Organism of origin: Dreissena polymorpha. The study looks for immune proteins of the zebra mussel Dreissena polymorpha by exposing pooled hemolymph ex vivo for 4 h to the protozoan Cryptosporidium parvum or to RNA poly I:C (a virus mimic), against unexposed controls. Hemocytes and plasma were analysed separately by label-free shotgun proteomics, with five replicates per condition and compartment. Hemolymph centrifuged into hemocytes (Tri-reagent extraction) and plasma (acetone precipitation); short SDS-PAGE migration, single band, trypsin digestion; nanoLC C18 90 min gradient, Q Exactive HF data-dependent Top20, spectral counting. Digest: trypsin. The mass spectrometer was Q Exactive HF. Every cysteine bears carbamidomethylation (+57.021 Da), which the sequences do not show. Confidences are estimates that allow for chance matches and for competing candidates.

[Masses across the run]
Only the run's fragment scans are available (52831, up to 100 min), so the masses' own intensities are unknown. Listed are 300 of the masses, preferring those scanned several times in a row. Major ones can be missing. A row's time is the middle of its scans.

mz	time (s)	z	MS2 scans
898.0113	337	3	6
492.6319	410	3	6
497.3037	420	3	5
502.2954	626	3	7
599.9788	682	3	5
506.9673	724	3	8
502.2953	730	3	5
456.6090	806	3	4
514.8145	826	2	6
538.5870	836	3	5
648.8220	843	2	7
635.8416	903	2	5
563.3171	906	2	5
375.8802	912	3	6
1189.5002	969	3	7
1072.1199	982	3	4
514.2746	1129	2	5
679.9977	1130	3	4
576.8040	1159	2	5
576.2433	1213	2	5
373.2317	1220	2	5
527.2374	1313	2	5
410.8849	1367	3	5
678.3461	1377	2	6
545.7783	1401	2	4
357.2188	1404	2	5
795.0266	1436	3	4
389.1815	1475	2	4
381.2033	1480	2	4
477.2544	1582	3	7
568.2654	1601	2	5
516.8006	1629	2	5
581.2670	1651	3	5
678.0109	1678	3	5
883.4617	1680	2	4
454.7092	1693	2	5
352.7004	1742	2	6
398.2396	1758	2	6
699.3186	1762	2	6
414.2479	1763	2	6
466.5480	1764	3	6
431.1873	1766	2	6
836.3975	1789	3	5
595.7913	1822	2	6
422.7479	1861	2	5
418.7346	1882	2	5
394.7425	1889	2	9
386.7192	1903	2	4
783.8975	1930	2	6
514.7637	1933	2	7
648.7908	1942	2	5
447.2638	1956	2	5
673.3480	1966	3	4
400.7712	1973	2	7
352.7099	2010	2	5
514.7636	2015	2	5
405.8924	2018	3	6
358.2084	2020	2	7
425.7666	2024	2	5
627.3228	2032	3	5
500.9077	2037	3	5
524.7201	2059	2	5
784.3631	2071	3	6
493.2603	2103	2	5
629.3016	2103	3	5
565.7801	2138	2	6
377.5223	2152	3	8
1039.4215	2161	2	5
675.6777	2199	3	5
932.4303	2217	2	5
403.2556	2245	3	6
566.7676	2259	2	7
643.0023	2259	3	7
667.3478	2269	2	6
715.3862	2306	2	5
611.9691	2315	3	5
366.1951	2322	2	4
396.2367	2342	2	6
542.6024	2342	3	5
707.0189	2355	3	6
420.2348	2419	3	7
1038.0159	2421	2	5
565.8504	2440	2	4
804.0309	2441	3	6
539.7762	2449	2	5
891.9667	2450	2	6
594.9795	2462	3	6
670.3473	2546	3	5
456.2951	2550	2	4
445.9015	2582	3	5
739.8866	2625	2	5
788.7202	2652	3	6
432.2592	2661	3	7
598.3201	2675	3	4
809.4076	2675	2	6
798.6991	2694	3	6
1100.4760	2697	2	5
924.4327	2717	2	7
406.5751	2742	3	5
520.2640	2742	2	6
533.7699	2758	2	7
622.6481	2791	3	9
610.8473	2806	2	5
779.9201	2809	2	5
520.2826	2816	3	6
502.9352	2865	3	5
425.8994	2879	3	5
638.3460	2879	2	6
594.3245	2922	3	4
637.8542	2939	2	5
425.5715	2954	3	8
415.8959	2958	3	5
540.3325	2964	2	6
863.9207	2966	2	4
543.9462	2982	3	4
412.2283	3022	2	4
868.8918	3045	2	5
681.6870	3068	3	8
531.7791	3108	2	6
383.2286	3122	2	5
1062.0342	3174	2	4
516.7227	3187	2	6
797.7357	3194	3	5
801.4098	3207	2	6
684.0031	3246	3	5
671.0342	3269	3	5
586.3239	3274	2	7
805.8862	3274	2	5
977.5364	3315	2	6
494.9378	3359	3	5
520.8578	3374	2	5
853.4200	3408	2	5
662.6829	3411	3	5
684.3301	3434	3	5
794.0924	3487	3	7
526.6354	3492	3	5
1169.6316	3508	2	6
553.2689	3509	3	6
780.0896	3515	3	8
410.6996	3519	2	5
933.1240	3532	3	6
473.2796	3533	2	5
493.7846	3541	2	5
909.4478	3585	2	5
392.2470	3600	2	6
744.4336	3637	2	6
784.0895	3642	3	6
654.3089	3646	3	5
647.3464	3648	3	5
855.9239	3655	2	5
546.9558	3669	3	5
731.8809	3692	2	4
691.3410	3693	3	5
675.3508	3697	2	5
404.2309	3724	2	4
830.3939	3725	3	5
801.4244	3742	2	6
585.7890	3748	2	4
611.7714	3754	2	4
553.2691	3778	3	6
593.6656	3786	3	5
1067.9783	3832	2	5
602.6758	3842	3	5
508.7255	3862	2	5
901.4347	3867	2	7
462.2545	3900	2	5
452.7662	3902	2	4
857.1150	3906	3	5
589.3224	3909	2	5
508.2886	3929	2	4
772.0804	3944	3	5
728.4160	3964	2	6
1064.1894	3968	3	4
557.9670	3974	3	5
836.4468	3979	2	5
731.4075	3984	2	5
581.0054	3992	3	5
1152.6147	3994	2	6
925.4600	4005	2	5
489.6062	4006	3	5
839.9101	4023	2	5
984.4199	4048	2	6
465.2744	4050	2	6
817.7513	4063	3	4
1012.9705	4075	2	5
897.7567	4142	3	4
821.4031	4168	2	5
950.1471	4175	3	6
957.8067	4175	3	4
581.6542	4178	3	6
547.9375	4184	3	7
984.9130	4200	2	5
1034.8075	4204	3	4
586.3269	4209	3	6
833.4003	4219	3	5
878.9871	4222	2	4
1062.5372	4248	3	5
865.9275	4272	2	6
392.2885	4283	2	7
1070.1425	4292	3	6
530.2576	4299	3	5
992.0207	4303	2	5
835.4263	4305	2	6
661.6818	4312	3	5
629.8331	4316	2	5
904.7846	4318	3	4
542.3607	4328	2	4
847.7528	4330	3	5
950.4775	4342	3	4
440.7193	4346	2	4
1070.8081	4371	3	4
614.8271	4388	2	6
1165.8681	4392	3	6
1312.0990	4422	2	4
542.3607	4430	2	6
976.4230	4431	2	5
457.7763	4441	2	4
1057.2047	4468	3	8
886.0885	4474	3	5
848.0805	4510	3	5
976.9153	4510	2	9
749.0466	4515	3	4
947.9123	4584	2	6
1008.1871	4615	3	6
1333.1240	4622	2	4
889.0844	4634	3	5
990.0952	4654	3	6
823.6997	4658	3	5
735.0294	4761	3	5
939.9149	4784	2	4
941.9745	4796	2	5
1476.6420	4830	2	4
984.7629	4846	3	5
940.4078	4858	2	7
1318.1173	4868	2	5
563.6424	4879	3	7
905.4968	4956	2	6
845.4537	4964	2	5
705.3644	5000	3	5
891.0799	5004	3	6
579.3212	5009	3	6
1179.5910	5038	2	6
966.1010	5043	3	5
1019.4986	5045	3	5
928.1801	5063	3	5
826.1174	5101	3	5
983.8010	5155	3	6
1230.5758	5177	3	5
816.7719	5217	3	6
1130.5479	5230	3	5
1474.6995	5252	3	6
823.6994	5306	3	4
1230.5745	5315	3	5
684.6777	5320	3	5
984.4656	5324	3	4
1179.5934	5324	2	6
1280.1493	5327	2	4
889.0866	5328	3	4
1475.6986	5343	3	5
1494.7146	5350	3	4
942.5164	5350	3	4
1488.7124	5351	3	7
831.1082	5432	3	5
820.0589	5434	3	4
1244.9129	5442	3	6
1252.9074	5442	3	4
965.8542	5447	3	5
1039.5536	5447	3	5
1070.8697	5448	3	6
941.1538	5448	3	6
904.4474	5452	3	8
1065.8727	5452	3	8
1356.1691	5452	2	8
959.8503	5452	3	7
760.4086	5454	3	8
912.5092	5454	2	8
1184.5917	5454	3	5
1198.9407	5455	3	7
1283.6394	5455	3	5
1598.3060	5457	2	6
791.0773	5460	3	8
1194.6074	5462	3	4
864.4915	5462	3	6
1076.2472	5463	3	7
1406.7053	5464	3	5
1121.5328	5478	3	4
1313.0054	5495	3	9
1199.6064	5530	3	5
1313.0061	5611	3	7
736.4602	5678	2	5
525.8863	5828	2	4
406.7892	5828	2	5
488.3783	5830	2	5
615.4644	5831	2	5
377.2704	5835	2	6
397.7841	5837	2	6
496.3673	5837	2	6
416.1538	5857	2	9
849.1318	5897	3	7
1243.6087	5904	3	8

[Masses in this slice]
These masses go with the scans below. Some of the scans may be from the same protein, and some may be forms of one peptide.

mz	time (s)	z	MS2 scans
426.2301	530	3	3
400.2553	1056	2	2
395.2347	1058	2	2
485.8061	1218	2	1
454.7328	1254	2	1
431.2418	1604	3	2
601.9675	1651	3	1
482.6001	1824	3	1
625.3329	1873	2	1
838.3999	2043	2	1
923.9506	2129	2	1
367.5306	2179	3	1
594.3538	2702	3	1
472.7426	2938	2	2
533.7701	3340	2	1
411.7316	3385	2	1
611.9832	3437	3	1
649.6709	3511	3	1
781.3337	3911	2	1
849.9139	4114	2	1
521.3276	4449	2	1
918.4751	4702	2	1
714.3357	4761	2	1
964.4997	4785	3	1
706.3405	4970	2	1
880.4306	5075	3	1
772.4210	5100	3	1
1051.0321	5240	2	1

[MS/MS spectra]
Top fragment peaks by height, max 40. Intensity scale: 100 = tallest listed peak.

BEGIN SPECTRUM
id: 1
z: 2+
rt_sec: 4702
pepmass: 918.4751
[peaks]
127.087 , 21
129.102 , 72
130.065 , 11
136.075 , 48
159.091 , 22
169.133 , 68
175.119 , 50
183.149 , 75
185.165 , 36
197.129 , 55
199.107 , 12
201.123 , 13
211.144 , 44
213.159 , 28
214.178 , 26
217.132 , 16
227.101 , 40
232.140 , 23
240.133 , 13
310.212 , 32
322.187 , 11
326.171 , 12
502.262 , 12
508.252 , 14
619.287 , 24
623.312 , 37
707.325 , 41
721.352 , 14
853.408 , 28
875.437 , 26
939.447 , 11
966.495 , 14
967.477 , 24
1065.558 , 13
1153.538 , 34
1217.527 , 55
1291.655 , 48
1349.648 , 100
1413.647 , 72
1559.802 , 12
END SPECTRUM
Ion assignments: 136.075 -> immonium Y | 175.119 -> y1 | 185.165 -> a2 | 213.159 -> b2 | 232.140 -> y2 | 310.212 -> b3 | 508.252 -> y4 | 707.325 -> y12++ | 853.408 -> y15-NH3++ | 875.437 -> y8-CH4SO | 1217.527 -> y10 | 1349.648 -> y12-CH4SO | 1413.647 -> y12
Candidates, best first:
1) IVPIPVYDAM(+15.99)NVFEGR: confident
Protein: ALIX V-shaped domain-containing protein (DPMN_056792, A0A9D4HTJ0)

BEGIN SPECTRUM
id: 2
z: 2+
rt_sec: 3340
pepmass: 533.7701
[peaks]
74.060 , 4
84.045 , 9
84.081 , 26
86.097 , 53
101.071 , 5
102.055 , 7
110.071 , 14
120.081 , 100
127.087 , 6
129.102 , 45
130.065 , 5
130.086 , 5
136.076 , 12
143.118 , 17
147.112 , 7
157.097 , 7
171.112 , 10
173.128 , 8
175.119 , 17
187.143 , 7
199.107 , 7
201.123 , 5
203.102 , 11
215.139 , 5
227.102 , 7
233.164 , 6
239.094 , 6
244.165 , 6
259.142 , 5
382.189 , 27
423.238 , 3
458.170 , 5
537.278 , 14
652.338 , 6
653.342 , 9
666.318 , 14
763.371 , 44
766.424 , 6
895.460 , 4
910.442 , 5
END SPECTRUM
Ion assignments: 74.060 -> immonium T | 84.045 -> immonium E-H2O | 102.055 -> immonium E | 120.081 -> immonium F | 129.102 -> a2 | 157.097 -> b2 | 175.119 -> y1 | 199.107 -> int(PE-CO) | 227.102 -> int(PE) | 259.142 -> y2-NH3 | 382.189 -> y6++ | 423.238 -> y3 | 537.278 -> y4 | 666.318 -> y5 | 763.371 -> y6 | 910.442 -> y7
Candidates, best first:
1) GVFPENFTR: confident
Protein: SH3 domain-containing protein (DPMN_078122, A0A9D3YLN4)

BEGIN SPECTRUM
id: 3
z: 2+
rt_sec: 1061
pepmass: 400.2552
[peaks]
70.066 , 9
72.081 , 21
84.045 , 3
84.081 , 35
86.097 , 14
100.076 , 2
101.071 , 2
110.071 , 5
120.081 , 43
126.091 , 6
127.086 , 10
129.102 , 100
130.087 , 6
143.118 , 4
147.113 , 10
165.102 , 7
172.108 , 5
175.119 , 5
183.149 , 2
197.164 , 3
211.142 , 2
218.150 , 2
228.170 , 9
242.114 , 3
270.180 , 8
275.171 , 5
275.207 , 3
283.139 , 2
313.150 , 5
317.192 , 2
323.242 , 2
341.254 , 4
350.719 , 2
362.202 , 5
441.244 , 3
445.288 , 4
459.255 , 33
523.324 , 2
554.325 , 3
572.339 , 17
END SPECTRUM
Ion assignments: 70.066 -> immonium P | 72.081 -> immonium V | 84.081 -> immonium K-NH3 | 86.097 -> immonium L/I | 129.102 -> y1-H2O | 130.087 -> y1-NH3 | 147.113 -> y1 | 211.142 -> b2-NH3 | 218.150 -> y2 | 228.170 -> b2 | 242.114 -> int(PSG) | 275.171 -> y3 | 313.150 -> int(PSGA) | 323.242 -> b3-H2O | 341.254 -> b3 | 350.719 -> y7++ | 362.202 -> y4 | 441.244 -> y5-H2O | 459.255 -> y5 | 554.325 -> y6-H2O | 572.339 -> y6
Candidates, best first:
1) VKLPSGAK: confident
Protein: Large ribosomal subunit protein uL2 (DPMN_139097, A0A9D4G8E8)

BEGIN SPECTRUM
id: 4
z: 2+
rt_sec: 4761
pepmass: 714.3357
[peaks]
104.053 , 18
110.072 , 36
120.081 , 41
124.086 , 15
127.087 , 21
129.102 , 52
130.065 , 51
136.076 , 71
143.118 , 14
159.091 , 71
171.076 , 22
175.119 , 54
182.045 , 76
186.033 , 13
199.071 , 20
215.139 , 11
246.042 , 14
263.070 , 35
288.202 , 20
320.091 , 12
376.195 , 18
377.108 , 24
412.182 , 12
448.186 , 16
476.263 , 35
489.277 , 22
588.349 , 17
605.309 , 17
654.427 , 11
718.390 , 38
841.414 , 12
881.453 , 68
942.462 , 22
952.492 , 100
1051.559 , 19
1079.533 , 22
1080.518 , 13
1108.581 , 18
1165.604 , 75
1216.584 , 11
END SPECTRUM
Ion assignments: 104.053 -> immonium M | 136.076 -> immonium Y | 175.119 -> y1 | 199.071 -> b2-CH4SO | 263.070 -> b2 | 320.091 -> b3 | 377.108 -> b4 | 412.182 -> b5-CH4SO | 476.263 -> y4 | 605.309 -> y5 | 718.390 -> y6 | 881.453 -> y7 | 952.492 -> y8 | 1051.559 -> y9 | 1108.581 -> y10 | 1165.604 -> y11
Candidates, best first:
1) DM(+15.99)GGVAYLEGLMR: confident
Protein: ALIX V-shaped domain-containing protein (DPMN_056792, A0A9D4HTJ0)

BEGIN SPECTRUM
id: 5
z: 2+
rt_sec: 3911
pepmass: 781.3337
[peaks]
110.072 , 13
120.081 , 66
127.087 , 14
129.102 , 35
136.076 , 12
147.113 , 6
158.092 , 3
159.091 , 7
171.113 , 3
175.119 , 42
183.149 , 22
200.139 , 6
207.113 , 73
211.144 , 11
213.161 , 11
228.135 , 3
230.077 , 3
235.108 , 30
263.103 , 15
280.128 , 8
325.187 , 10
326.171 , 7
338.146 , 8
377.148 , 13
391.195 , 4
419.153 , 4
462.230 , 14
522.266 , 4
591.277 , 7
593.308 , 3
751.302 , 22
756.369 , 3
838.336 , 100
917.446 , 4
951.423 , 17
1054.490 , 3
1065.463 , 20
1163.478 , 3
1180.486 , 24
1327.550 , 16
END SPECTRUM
Ion assignments: 120.081 -> immonium F | 158.092 -> y1-NH3 | 175.119 -> y1 | 200.139 -> int(NI-CO) | 207.113 -> a2 | 228.135 -> int(NI) | 230.077 -> int(DN) | 235.108 -> b2 | 263.103 -> int(FD) | 377.148 -> int(FDN) | 391.195 -> y3 | 462.230 -> y4 | 591.277 -> y5 | 751.302 -> y6 | 838.336 -> y7 | 951.423 -> y8 | 1065.463 -> y9 | 1163.478 -> y10-NH3 | 1180.486 -> y10 | 1327.550 -> y11
Candidates, best first:
1) SFFDNISCEATDR: confident
Protein: Uncharacterized protein (DPMN_170367, A0A9D4DW72)

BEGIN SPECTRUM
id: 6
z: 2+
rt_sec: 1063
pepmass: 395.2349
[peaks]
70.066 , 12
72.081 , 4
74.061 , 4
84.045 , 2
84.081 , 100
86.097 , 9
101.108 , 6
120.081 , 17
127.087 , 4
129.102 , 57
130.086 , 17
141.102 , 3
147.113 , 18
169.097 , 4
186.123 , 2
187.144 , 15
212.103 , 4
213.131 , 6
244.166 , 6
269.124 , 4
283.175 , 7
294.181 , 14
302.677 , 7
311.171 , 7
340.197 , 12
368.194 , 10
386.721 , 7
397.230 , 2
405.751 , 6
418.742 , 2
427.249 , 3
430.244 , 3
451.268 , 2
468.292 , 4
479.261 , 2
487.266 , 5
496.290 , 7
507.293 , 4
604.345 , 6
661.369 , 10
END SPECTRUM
Ion assignments: 70.066 -> immonium P | 72.081 -> immonium V | 84.081 -> immonium K-NH3 | 101.108 -> a1 | 120.081 -> immonium F | 129.102 -> y1-H2O | 130.086 -> y1-NH3 | 147.113 -> y1 | 169.097 -> b2-NH3 | 186.123 -> b2 | 212.103 -> int(GPG) | 269.124 -> int(GPGG) | 283.175 -> b3 | 294.181 -> y2 | 302.677 -> y6++ | 311.171 -> int(PGGV) | 340.197 -> b4 | 386.721 -> prec-NH3++ | 468.292 -> a6 | 479.261 -> b6-NH3 | 496.290 -> b6 | 507.293 -> y5 | 604.345 -> y6 | 661.369 -> y7
Candidates, best first:
1) KGPGGVFK: confident
Protein: Large ribosomal subunit protein uL2 (DPMN_139097, A0A9D4G8E8)

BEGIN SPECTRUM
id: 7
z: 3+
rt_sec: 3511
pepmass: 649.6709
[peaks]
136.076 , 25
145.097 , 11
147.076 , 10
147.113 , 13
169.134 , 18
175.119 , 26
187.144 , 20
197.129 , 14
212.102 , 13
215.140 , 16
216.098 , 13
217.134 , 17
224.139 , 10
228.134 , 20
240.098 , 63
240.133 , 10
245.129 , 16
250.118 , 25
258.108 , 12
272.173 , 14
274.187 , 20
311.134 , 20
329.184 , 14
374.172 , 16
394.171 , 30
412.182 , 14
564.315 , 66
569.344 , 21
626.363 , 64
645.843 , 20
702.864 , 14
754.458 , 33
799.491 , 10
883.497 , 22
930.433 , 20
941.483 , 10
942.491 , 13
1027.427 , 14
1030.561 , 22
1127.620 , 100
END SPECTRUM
Ion assignments: 136.076 -> immonium Y | 175.119 -> y1 | 187.144 -> int(TI-CO) | 197.129 -> int(TI-H2O) | 215.140 -> int(TI) | 217.134 -> int(PF-CO) | 228.134 -> y4-NH3++ | 240.098 -> b2-H2O | 245.129 -> int(PF) | 258.108 -> b2 | 272.173 -> y2 | 311.134 -> b3-H2O | 329.184 -> int(TIN) | 374.172 -> int(PFE) | 412.182 -> b4-H2O | 564.315 -> y10++ | 569.344 -> y5 | 626.363 -> y6 | 645.843 -> y11++ | 702.864 -> y12++ | 754.458 -> y7 | 883.497 -> y8 | 1030.561 -> y9 | 1127.620 -> y10
Candidates, best first:
1) EQATINYPFEKGPLSPR: confident
Protein: 4Fe-4S ferredoxin-type domain-containing protein (DPMN_010177, A0A9D4N116)

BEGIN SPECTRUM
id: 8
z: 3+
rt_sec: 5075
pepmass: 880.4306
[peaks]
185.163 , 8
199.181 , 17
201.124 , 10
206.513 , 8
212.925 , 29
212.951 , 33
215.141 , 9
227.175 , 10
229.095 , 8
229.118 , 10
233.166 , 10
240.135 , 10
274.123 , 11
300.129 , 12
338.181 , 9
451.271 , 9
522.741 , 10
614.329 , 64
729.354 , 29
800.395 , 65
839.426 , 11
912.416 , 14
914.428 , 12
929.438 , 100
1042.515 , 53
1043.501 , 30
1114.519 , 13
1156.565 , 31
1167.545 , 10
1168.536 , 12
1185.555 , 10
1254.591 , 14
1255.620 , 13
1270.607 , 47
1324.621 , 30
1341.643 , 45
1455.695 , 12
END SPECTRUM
Ion assignments: 199.181 -> a2 | 201.124 -> int(LS) | 227.175 -> b2 | 229.095 -> int(NN) | 300.129 -> int(ANN) | 338.181 -> y2 | 451.271 -> y3 | 614.329 -> y4 | 729.354 -> y5 | 800.395 -> y6 | 912.416 -> y7-NH3 | 929.438 -> y7 | 1042.515 -> y8 | 1114.519 -> b10 | 1156.565 -> y9 | 1167.545 -> b11-H2O | 1168.536 -> b11-NH3 | 1185.555 -> b11 | 1254.591 -> y22-H2O++ | 1270.607 -> y10 | 1324.621 -> y11-NH3 | 1341.643 -> y11
Candidates, best first:
1) LLSNGDQWEAAIANNLEADYLYR: confident
Protein: 4Fe-4S ferredoxin-type domain-containing protein (DPMN_010177, A0A9D4N116)

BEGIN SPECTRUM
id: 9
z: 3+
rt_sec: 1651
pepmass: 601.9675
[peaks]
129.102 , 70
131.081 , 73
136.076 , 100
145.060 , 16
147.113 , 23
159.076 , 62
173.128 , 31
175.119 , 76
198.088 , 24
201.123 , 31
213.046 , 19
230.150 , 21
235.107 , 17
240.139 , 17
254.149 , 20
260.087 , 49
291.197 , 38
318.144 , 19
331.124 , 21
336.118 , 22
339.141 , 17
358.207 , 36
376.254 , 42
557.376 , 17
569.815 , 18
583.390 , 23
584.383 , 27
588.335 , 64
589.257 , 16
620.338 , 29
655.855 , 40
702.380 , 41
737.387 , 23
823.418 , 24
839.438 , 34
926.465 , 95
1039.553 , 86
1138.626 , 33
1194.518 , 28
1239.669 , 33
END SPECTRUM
Ion assignments: 129.102 -> y1-H2O | 131.081 -> a2 | 136.076 -> immonium Y | 145.060 -> int(SG) | 147.113 -> y1 | 159.076 -> b2 | 173.128 -> int(TV-CO) | 198.088 -> b3-H2O | 201.123 -> int(TV) | 230.150 -> int(TK) | 235.107 -> int(YA) | 260.087 -> int(SGD) | 331.124 -> b4 | 336.118 -> int(GDY) | 339.141 -> int(SHN) | 376.254 -> y3 | 569.815 -> y10++ | 588.335 -> y5 | 620.338 -> y11++ | 655.855 -> y12++ | 702.380 -> y6 | 737.387 -> y13++ | 823.418 -> y15++ | 839.438 -> y7 | 926.465 -> y8 | 1039.553 -> y9 | 1138.626 -> y10 | 1239.669 -> y11
Candidates, best first:
1) ASGDYATVISHNPDTKK: confident
Protein: Large ribosomal subunit protein uL2 (DPMN_139097, A0A9D4G8E8)

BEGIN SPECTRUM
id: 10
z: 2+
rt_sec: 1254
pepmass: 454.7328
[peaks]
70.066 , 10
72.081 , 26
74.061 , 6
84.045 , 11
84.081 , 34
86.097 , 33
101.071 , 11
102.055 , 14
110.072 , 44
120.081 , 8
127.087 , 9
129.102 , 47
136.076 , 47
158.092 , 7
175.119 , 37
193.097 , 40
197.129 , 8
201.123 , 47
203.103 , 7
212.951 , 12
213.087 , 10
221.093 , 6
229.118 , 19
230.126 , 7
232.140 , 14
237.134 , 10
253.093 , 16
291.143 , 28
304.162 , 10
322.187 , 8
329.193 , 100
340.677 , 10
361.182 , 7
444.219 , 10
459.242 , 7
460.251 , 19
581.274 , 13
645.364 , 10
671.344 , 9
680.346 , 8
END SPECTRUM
Ion assignments: 70.066 -> immonium P | 72.081 -> immonium V | 86.097 -> immonium L/I | 110.072 -> immonium H | 158.092 -> y1-NH3 | 175.119 -> y1 | 201.123 -> a2 | 213.087 -> int(DP) | 229.118 -> b2 | 232.140 -> y2 | 237.134 -> int(VH) | 253.093 -> int(HD) | 291.143 -> y5++ | 329.193 -> y3 | 340.677 -> y6++ | 444.219 -> y4 | 581.274 -> y5 | 680.346 -> y6
Candidates, best first:
1) DIVHDPGR: confident
Protein: Large ribosomal subunit protein uL2 (DPMN_139097, A0A9D4G8E8)

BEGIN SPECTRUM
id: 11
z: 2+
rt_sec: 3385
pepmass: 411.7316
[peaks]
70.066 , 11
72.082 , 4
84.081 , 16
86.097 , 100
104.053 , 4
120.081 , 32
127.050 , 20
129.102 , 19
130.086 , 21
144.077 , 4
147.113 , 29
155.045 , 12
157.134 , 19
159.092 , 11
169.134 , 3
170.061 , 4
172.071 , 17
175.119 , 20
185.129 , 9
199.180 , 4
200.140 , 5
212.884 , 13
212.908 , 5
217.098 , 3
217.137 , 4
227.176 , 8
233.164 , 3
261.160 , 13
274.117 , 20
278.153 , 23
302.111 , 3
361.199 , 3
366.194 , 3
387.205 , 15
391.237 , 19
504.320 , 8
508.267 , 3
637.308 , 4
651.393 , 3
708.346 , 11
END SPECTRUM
Ion assignments: 84.081 -> immonium K-NH3 | 86.097 -> immonium L/I | 104.053 -> immonium M | 120.081 -> immonium F | 129.102 -> y1-H2O | 130.086 -> y1-NH3 | 144.077 -> a2 | 147.113 -> y1 | 155.045 -> b2-NH3 | 172.071 -> b2 | 199.180 -> int(LL-CO) | 227.176 -> int(LL) | 233.164 -> int(FL-CO) | 261.160 -> int(FL) | 278.153 -> y2 | 302.111 -> b3-NH3 | 391.237 -> y3 | 504.320 -> y4 | 651.393 -> y5
Candidates, best first:
1) GNFLLMK: confident
Protein: AB hydrolase-1 domain-containing protein (DPMN_023489, A0A9D4RBU0)

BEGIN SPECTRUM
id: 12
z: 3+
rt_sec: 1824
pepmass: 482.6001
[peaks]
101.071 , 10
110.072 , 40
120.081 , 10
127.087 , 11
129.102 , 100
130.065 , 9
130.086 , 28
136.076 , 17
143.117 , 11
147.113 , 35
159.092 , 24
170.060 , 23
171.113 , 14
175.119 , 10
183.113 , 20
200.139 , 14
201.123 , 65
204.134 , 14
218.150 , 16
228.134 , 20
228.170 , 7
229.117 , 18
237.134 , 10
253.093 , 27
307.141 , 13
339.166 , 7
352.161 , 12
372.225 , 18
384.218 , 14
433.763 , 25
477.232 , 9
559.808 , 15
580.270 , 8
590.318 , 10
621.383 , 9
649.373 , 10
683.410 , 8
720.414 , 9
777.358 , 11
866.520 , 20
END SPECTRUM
Compared with scan 10, the neutral mass is about 537.33 Da heavier. Recurring here: that scan's b2. Moved by the same mass, divided by the ion's charge: scan 10's y3 to 866.520 (y9 here), y5++ to 559.808 (y11++ here).
Ion assignments: 110.072 -> immonium H | 129.102 -> y1-H2O | 130.086 -> y1-NH3 | 147.113 -> y1 | 200.139 -> y2-H2O | 201.123 -> a2 | 218.150 -> y2 | 229.117 -> b2 | 339.166 -> b6++ | 352.161 -> int(VHD) | 433.763 -> y9++ | 559.808 -> y11++ | 580.270 -> b5 | 866.520 -> y9
Candidates, best first:
1) DIVHDPGRGAPLAK: probable
Protein: Large ribosomal subunit protein uL2 (DPMN_139097, A0A9D4G8E8)

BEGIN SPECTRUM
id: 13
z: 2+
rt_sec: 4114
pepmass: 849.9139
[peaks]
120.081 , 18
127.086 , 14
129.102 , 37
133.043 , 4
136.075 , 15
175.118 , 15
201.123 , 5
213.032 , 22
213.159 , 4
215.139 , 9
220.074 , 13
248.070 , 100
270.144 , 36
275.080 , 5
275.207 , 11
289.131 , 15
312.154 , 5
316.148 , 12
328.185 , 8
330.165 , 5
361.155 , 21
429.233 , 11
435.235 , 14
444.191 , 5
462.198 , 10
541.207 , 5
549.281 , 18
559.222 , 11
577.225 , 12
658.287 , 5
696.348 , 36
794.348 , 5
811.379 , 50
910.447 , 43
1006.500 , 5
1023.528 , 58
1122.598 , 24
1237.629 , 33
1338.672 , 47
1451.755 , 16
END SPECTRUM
Ion assignments: nothing assigned
Candidates, best first: no reliable match

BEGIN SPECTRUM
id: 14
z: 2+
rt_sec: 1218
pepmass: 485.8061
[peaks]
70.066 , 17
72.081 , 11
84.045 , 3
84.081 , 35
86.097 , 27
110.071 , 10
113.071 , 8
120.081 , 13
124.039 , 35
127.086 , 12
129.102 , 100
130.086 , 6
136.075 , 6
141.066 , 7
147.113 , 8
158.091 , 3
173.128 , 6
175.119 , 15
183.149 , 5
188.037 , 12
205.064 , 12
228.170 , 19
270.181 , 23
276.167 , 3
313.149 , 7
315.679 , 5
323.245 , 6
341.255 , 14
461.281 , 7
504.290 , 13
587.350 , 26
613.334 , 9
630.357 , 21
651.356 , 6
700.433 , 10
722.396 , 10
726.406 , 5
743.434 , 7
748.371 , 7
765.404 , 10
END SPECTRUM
Ion assignments: 70.066 -> immonium P | 72.081 -> immonium V | 84.081 -> immonium K-NH3 | 86.097 -> immonium L/I | 129.102 -> y1-H2O | 130.086 -> y1-NH3 | 147.113 -> y1 | 228.170 -> b2 | 313.149 -> int(PSGA) | 315.679 -> y6++ | 323.245 -> b3-H2O | 341.255 -> b3 | 613.334 -> y6-NH3 | 630.357 -> y6 | 726.406 -> y7-NH3 | 743.434 -> y7
Candidates, best first:
1) VKLPSGAK(+43.01)K: unlikely
Protein: Large ribosomal subunit protein uL2 (DPMN_139097, A0A9D4G8E8), if the peptide is right

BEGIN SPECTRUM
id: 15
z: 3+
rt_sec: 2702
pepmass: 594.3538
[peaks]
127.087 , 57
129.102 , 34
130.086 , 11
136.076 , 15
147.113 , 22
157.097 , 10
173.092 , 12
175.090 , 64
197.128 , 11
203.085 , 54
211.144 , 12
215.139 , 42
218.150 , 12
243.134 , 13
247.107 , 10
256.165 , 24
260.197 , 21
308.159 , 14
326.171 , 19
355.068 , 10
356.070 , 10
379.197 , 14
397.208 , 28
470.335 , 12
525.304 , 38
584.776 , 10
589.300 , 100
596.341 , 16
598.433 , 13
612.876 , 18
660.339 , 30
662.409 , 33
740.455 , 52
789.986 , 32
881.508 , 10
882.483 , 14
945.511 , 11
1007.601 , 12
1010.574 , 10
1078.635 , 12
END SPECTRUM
Ion assignments: 129.102 -> y1-H2O | 130.086 -> y1-NH3 | 147.113 -> y1 | 175.090 -> a2 | 203.085 -> b2 | 256.165 -> int(VGV) | 260.197 -> y2 | 470.335 -> y4 | 598.433 -> y5 | 612.876 -> y12++ | 662.409 -> y13++ | 740.455 -> y15++ | 789.986 -> y16++
Candidates, best first:
1) AMVGVVAGGGRIDKPILK: probable
Protein: Large ribosomal subunit protein uL2 (DPMN_139097, A0A9D4G8E8)

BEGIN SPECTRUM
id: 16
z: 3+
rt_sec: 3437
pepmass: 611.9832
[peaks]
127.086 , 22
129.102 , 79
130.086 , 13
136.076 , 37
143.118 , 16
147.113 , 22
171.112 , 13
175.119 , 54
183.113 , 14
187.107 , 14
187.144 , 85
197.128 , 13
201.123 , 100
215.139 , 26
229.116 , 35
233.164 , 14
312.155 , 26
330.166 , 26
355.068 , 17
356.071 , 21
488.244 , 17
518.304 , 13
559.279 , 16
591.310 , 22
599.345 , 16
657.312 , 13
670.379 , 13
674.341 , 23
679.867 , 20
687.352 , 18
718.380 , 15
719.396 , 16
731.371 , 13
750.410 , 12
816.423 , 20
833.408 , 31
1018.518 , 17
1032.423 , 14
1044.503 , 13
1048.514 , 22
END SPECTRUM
Ion assignments: nothing assigned
Candidates, best first: none found

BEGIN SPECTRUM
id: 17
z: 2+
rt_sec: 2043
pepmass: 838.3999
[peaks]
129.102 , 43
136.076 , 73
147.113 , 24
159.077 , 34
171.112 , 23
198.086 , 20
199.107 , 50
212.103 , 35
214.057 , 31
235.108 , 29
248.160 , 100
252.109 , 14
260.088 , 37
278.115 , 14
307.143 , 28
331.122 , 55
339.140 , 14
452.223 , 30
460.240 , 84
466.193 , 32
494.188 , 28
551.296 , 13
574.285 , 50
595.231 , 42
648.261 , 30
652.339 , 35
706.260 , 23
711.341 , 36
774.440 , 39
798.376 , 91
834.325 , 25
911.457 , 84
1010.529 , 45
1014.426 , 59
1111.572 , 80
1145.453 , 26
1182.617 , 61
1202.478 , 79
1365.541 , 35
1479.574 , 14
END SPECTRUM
Against scan 9, this peptide measures about 128.10 Da lighter. The peaks in common include that scan's b2, b4 and y1. Moved by the same mass: scan 9's y3 to 248.160 (y2 here), y5 to 460.240 (y4 here), y6 to 574.285 (y5 here), y7 to 711.341 (y6 here), y8 to 798.376 (y7 here).
Ion assignments: 129.102 -> y1-H2O | 136.076 -> immonium Y | 147.113 -> y1 | 159.077 -> b2 | 198.086 -> b3-H2O | 212.103 -> int(NP) | 235.108 -> int(YA) | 248.160 -> y2 | 252.109 -> int(HN) | 260.088 -> int(SGD) | 331.122 -> b4 | 339.140 -> int(SHN) | 452.223 -> int(ISHN) | 460.240 -> y4 | 466.193 -> a5 | 494.188 -> b5 | 574.285 -> y5 | 648.261 -> b7-H2O | 711.341 -> y6 | 798.376 -> y7 | 911.457 -> y8 | 1010.529 -> y9 | 1111.572 -> y10 | 1182.617 -> y11
Candidates, best first:
1) ASGDYATVISHNPDTK: confident
Protein: Large ribosomal subunit protein uL2 (DPMN_139097, A0A9D4G8E8)
Further peaks fit a co-eluting peptide: TPNYGMYQQCQCK/2 at m/z 839.35, with 199.107 -> b2 | 307.143 -> y2 | 595.231 -> y4 | 1145.453 -> y8 | 1202.478 -> y9 | 1365.541 -> y10 | 1479.574 -> y11

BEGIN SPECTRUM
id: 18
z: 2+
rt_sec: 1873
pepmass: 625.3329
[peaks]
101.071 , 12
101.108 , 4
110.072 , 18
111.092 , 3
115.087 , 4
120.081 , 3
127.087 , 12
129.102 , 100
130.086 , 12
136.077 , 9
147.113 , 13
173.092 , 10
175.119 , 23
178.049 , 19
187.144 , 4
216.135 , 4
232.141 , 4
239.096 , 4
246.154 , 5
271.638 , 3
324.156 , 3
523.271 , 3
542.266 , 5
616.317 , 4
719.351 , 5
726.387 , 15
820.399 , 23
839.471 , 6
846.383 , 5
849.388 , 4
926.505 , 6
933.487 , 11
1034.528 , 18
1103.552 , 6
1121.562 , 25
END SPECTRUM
Ion assignments: 101.108 -> a1 | 175.119 -> y1 | 216.135 -> b2 | 232.141 -> y2 | 719.351 -> y6 | 820.399 -> y7 | 933.487 -> y8 | 1034.528 -> y9 | 1103.552 -> y10-H2O | 1121.562 -> y10
Candidates, best first:
1) KSTITNMEIGR: confident
Protein: ALIX V-shaped domain-containing protein (DPMN_056792, A0A9D4HTJ0)

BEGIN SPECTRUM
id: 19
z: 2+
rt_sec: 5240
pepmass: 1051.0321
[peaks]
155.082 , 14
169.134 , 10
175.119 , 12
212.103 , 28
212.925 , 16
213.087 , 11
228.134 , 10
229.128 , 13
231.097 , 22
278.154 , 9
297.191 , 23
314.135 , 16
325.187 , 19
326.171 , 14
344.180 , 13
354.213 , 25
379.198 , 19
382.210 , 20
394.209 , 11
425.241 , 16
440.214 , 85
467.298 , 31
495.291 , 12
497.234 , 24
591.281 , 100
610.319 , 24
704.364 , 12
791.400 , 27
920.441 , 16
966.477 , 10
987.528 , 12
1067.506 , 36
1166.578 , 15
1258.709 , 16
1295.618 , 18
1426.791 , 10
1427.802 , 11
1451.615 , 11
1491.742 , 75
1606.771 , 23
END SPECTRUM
Ion assignments: 155.082 -> int(GP) | 212.103 -> int(GPG) | 213.087 -> int(DP) | 228.134 -> int(GGL) | 278.154 -> y2 | 297.191 -> a4 | 314.135 -> int(PDT) | 325.187 -> b4 | 326.171 -> int(LDP) | 354.213 -> a5 | 379.198 -> y3 | 382.210 -> b5 | 425.241 -> int(LDPV) | 440.214 -> int(PGGLD) | 467.298 -> a6 | 495.291 -> b6 | 591.281 -> y5 | 610.319 -> b7 | 704.364 -> y6 | 791.400 -> y7 | 920.441 -> y8 | 1067.506 -> y9 | 1166.578 -> y10 | 1295.618 -> y11 | 1491.742 -> y13 | 1606.771 -> y14
Candidates, best first:
1) LGPGGLDPVEVFESLPDTMK: confident
Protein: Hsp90 co-chaperone Cdc37 (DPMN_043865, A0A9D4D1X2)

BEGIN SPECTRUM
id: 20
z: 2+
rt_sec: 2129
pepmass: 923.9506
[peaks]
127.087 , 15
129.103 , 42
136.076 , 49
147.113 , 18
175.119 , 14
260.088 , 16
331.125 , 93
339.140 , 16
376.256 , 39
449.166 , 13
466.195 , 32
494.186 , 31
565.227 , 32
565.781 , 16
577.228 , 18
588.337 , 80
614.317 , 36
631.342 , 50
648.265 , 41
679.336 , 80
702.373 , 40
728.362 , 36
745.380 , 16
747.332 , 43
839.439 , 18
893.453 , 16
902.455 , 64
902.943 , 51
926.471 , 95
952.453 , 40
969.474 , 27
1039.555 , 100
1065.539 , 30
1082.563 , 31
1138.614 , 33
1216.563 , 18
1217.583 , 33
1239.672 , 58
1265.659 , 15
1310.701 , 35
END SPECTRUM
Ion assignments: nothing assigned
Candidates, best first: no peptide assigned

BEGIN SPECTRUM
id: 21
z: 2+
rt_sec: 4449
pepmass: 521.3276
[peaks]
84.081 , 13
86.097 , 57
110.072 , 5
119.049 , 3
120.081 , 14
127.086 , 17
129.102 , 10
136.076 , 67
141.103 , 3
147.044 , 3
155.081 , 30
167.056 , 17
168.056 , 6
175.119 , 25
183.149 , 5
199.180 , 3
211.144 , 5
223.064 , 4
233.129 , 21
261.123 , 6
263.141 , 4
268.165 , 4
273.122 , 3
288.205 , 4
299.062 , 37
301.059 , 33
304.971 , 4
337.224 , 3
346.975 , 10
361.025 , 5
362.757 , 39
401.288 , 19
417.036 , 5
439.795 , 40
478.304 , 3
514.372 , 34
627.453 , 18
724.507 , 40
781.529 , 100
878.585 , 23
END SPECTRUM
Ion assignments: 86.097 -> immonium L/I | 127.086 -> int(PG-CO) | 136.076 -> immonium Y | 155.081 -> int(PG) | 175.119 -> y1 | 183.149 -> int(PL-CO) | 211.144 -> int(PL) | 233.129 -> a2 | 261.123 -> b2 | 268.165 -> int(GPL) | 288.205 -> y2 | 362.757 -> y6++ | 401.288 -> y3 | 439.795 -> y8++ | 478.304 -> int(PGPLL) | 514.372 -> y4 | 627.453 -> y5 | 724.507 -> y6 | 781.529 -> y7 | 878.585 -> y8
Candidates, best first:
1) YPGPLLLIR: confident
Protein: AB hydrolase-1 domain-containing protein (DPMN_023489, A0A9D4RBU0)

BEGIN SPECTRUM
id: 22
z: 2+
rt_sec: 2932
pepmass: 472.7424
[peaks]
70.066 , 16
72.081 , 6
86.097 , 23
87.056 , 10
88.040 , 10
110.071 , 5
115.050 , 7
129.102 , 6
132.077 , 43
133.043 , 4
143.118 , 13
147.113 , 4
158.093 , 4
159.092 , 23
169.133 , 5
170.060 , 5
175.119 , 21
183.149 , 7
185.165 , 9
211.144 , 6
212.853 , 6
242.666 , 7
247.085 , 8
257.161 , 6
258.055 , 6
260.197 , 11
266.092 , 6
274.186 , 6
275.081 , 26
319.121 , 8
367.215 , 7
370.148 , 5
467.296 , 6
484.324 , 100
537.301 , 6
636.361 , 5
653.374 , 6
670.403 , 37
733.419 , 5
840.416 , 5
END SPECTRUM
Ion assignments: 70.066 -> immonium P | 72.081 -> immonium V | 86.097 -> immonium L/I | 87.056 -> a1 | 133.043 -> immonium C(cam) | 158.093 -> y1-NH3 | 159.092 -> immonium W | 175.119 -> y1 | 183.149 -> int(PI-CO) | 211.144 -> int(PI) | 242.666 -> y4++ | 247.085 -> a2 | 257.161 -> y2-NH3 | 258.055 -> b2-NH3 | 274.186 -> y2 | 275.081 -> b2 | 467.296 -> y4-NH3 | 484.324 -> y4 | 653.374 -> y5-NH3 | 670.403 -> y5
Candidates, best first:
1) NCWPIVR: confident
Protein: Large ribosomal subunit protein uL2 (DPMN_139097, A0A9D4G8E8)

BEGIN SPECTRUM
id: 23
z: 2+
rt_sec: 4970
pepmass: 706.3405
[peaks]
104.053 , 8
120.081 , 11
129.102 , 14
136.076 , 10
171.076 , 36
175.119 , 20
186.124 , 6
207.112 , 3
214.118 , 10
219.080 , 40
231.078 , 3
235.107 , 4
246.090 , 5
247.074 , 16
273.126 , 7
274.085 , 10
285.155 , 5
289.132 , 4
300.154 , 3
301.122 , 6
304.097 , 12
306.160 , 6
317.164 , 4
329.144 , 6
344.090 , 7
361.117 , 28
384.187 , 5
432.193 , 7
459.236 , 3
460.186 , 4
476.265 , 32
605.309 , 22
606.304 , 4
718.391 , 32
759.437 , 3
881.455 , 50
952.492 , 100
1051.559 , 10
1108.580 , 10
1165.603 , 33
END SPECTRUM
Compared with scan 4, the neutral mass is about 15.99 Da lighter. The peaks in common include scan 4's y4, y5, y6, y7, y8, y9, y10 and y11. Moved by the same mass: that scan's b2 to 247.074, b3 to 304.097, b4 to 361.117.
Ion assignments: 104.053 -> immonium M | 136.076 -> immonium Y | 175.119 -> y1 | 207.112 -> int(AY-CO) | 214.118 -> int(GGV) | 219.080 -> a2 | 235.107 -> int(AY) | 246.090 -> int(MGG) | 247.074 -> b2 | 285.155 -> int(GGVA) | 289.132 -> y2-NH3 | 300.154 -> int(LEG) | 304.097 -> b3 | 306.160 -> y2 | 361.117 -> b4 | 432.193 -> a5 | 459.236 -> y4-NH3 | 460.186 -> b5 | 476.265 -> y4 | 605.309 -> y5 | 718.391 -> y6 | 881.455 -> y7 | 952.492 -> y8 | 1051.559 -> y9 | 1108.580 -> y10 | 1165.603 -> y11
Candidates, best first:
1) DMGGVAYLEGLMR: confident
Protein: ALIX V-shaped domain-containing protein (DPMN_056792, A0A9D4HTJ0)

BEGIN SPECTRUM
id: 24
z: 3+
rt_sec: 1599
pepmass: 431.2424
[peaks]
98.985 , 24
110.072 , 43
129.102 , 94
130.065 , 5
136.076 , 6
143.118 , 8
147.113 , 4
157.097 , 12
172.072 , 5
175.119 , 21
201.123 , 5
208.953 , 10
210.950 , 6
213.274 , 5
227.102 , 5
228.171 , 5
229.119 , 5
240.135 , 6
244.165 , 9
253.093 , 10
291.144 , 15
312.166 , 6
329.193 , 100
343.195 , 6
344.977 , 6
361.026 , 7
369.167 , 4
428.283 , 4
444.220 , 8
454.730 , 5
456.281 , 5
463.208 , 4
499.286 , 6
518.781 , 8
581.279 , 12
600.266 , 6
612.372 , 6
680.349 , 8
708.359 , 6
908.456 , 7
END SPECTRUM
Relative to scan 10, the neutral mass is about 383.25 Da heavier. Recurring here: that scan's y1, y3, y4, y5, y5++ and y6. Shifted by that mass: scan 10's b2 to 612.372 (b6 here).
Ion assignments: 110.072 -> immonium H | 129.102 -> a2 | 157.097 -> b2 | 175.119 -> y1 | 201.123 -> int(DI-CO) | 228.171 -> a3 | 229.119 -> int(DI) | 253.093 -> int(HD) | 291.144 -> y5++ | 312.166 -> y3-NH3 | 329.193 -> y3 | 343.195 -> int(VKD) | 444.220 -> y4 | 454.730 -> y8++ | 456.281 -> int(VKDI) | 499.286 -> b5 | 518.781 -> y9++ | 581.279 -> y5 | 612.372 -> b6 | 680.349 -> y6 | 908.456 -> y8
Candidates, best first:
1) GVVKDIVHDPGR: confident
Protein: Large ribosomal subunit protein uL2 (DPMN_139097, A0A9D4G8E8)

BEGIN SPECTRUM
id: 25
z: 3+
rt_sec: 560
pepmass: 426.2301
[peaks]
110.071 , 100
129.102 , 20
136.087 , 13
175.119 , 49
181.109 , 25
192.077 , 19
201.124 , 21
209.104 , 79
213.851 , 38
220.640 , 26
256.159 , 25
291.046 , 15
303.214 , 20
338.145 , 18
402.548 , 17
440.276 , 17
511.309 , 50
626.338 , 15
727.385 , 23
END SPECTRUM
Ion assignments: 110.071 -> immonium H | 175.119 -> y1 | 181.109 -> a2 | 209.104 -> b2 | 220.640 -> y3++ | 256.159 -> y4++ | 303.214 -> y2 | 338.145 -> b3 | 440.276 -> y3 | 511.309 -> y4 | 626.338 -> y5 | 727.385 -> y6
Candidates, best first:
1) AHEVLTDAHKR: confident
Protein: J domain-containing protein (DPMN_189894, A0A9D4DT80)

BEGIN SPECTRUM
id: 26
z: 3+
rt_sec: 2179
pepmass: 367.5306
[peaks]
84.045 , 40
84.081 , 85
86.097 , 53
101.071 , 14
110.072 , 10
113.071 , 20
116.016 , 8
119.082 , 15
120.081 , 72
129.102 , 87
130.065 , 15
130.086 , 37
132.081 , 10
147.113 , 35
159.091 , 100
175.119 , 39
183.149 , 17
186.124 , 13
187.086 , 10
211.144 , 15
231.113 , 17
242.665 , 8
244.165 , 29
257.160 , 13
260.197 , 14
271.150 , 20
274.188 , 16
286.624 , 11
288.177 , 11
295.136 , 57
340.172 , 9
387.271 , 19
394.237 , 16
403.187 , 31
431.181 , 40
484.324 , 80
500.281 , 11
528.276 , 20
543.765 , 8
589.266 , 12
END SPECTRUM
Compared with scan 22, this peptide measures about 156.10 Da heavier. Recurring here: scan 22's y1, y2, y4 and y4++. Moved by the same mass: that scan's b2 to 431.181 (b3 here).
Ion assignments: 86.097 -> immonium L/I | 159.091 -> immonium W | 175.119 -> y1 | 242.665 -> y4++ | 257.160 -> y2-NH3 | 271.150 -> b2 | 274.188 -> y2 | 387.271 -> y3 | 403.187 -> a3 | 431.181 -> b3 | 484.324 -> y4
Candidates, best first:
1) RNCWPIVR: confident
Protein: Large ribosomal subunit protein uL2 (DPMN_139097, A0A9D4G8E8)

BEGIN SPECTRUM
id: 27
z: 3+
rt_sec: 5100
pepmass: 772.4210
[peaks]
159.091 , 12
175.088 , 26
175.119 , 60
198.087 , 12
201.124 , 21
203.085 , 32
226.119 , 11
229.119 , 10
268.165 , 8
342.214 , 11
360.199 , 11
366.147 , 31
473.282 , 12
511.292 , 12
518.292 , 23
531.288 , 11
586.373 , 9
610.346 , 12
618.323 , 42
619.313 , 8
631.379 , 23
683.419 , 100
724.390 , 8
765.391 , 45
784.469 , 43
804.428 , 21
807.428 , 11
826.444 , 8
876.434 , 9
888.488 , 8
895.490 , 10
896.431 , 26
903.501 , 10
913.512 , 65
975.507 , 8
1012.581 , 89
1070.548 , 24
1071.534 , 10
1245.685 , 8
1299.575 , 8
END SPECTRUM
Ion assignments: 175.088 -> a2 | 175.119 -> y1 | 201.124 -> int(VE-CO) | 203.085 -> b2 | 226.119 -> int(PGA) | 229.119 -> int(VE) | 342.214 -> y6++ | 360.199 -> y3 | 366.147 -> b3 | 473.282 -> y4 | 511.292 -> int(PGATAL) | 586.373 -> y5 | 683.419 -> y6 | 784.469 -> y7 | 876.434 -> b9 | 895.490 -> y8-H2O | 913.512 -> y8 | 975.507 -> b10 | 1012.581 -> y9 | 1071.534 -> b11-H2O
Candidates, best first:
1) MAYPGATALVNTLVETPLIQGR: confident
Protein: AB hydrolase-1 domain-containing protein (DPMN_023489, A0A9D4RBU0)

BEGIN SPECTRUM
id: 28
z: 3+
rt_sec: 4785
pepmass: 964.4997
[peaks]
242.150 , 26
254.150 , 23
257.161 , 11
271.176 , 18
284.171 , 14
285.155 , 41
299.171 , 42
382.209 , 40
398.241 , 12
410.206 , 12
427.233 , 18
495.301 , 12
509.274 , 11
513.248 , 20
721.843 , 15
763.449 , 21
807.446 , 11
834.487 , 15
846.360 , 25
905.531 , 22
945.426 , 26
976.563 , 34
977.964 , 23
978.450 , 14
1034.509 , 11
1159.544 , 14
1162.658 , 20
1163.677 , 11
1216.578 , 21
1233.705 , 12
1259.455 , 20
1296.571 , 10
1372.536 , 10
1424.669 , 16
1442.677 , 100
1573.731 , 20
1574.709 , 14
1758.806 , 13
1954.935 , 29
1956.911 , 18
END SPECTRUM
Ion assignments: 242.150 -> int(LQ) | 254.150 -> int(PVG) | 271.176 -> a3 | 284.171 -> y2 | 285.155 -> int(IGN) | 299.171 -> b3 | 382.209 -> int(PVGQ) | 398.241 -> int(IGNI) | 410.206 -> b4-NH3 | 427.233 -> b4 | 509.274 -> y4-NH3 | 513.248 -> int(PVGQM) | 721.843 -> y12++ | 807.446 -> b8-NH3 | 846.360 -> y6 | 945.426 -> y7 | 977.964 -> y17++ | 1034.509 -> y18++ | 1159.544 -> y9 | 1216.578 -> y10 | 1424.669 -> y12-H2O | 1442.677 -> y12 | 1573.731 -> y13 | 1758.806 -> y15 | 1954.935 -> y17
Candidates, best first:
1) ANLQIGNILPVGQMPEGTIVCCLEHK: probable
Protein: Large ribosomal subunit protein uL2 (DPMN_139097, A0A9D4G8E8)

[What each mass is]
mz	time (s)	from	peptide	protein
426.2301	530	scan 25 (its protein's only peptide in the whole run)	AHEVLTDAHKR	J domain-containing protein (A0A9D4DT80) (rests on one peptide)
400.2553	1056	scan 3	VKLPSGAK	Large ribosomal subunit protein uL2 (A0A9D4G8E8)
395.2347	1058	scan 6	KGPGGVFK	Large ribosomal subunit protein uL2 (A0A9D4G8E8)
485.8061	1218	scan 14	VKLPSGAK(+43.01)K (only a guess)	Large ribosomal subunit protein uL2 (A0A9D4G8E8), if the peptide is right
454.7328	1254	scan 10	DIVHDPGR	Large ribosomal subunit protein uL2 (A0A9D4G8E8)
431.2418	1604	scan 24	GVVKDIVHDPGR	Large ribosomal subunit protein uL2 (A0A9D4G8E8)
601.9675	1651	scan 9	ASGDYATVISHNPDTKK	Large ribosomal subunit protein uL2 (A0A9D4G8E8)
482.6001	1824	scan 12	DIVHDPGRGAPLAK	Large ribosomal subunit protein uL2 (A0A9D4G8E8)
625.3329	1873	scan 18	KSTITNMEIGR	ALIX V-shaped domain-containing protein (A0A9D4HTJ0)
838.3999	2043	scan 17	ASGDYATVISHNPDTK	Large ribosomal subunit protein uL2 (A0A9D4G8E8)
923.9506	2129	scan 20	unknown	-
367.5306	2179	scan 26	RNCWPIVR	Large ribosomal subunit protein uL2 (A0A9D4G8E8)
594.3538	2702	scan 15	AMVGVVAGGGRIDKPILK	Large ribosomal subunit protein uL2 (A0A9D4G8E8)
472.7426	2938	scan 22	NCWPIVR	Large ribosomal subunit protein uL2 (A0A9D4G8E8)
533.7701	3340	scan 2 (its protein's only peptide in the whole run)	GVFPENFTR	SH3 domain-containing protein (A0A9D3YLN4) (rests on one peptide)
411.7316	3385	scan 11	GNFLLMK	AB hydrolase-1 domain-containing protein (A0A9D4RBU0)
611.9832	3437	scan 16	unknown	-
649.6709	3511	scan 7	EQATINYPFEKGPLSPR	4Fe-4S ferredoxin-type domain-containing protein (A0A9D4N116)
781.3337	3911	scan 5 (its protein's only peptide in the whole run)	SFFDNISCEATDR	Uncharacterized protein (A0A9D4DW72) (rests on one peptide)
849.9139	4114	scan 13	unknown	-
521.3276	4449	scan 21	YPGPLLLIR	AB hydrolase-1 domain-containing protein (A0A9D4RBU0)
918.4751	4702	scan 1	IVPIPVYDAM(+15.99)NVFEGR	ALIX V-shaped domain-containing protein (A0A9D4HTJ0)
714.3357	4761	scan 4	DM(+15.99)GGVAYLEGLMR	ALIX V-shaped domain-containing protein (A0A9D4HTJ0)
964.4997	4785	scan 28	ANLQIGNILPVGQMPEGTIVCCLEHK	Large ribosomal subunit protein uL2 (A0A9D4G8E8)
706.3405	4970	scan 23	DMGGVAYLEGLMR	ALIX V-shaped domain-containing protein (A0A9D4HTJ0)
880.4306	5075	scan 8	LLSNGDQWEAAIANNLEADYLYR	4Fe-4S ferredoxin-type domain-containing protein (A0A9D4N116)
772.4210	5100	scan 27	MAYPGATALVNTLVETPLIQGR	AB hydrolase-1 domain-containing protein (A0A9D4RBU0)
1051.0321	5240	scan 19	LGPGGLDPVEVFESLPDTMK	Hsp90 co-chaperone Cdc37 (A0A9D4D1X2)

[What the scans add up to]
- Scans 1, 4, 18 and 23: 3 peptides of ALIX V-shaped domain-containing protein (DPMN_056792, A0A9D4HTJ0). These scans cover residues 21-47 and 89-101 of its 336 residues.
- Scans 3, 6, 9, 10, 12, 15, 17, 22, 24, 26 and 28: 11 peptides of Large ribosomal subunit protein uL2 (DPMN_139097, A0A9D4G8E8). These scans cover residues 10-17, 43-60, 94-119, 129-145, 148-155, 164-181 and 193-200 of its 259 residues. Scan 14 may belong here too.
- Scans 7 and 8: 2 peptides of 4Fe-4S ferredoxin-type domain-containing protein (DPMN_010177, A0A9D4N116). These scans cover residues 81-97 and 191-213 of its 213 residues.
- Scans 11, 21 and 27: 3 peptides of AB hydrolase-1 domain-containing protein (DPMN_023489, A0A9D4RBU0). These scans cover residues 1-22, 200-208 and 228-234 of its 342 residues.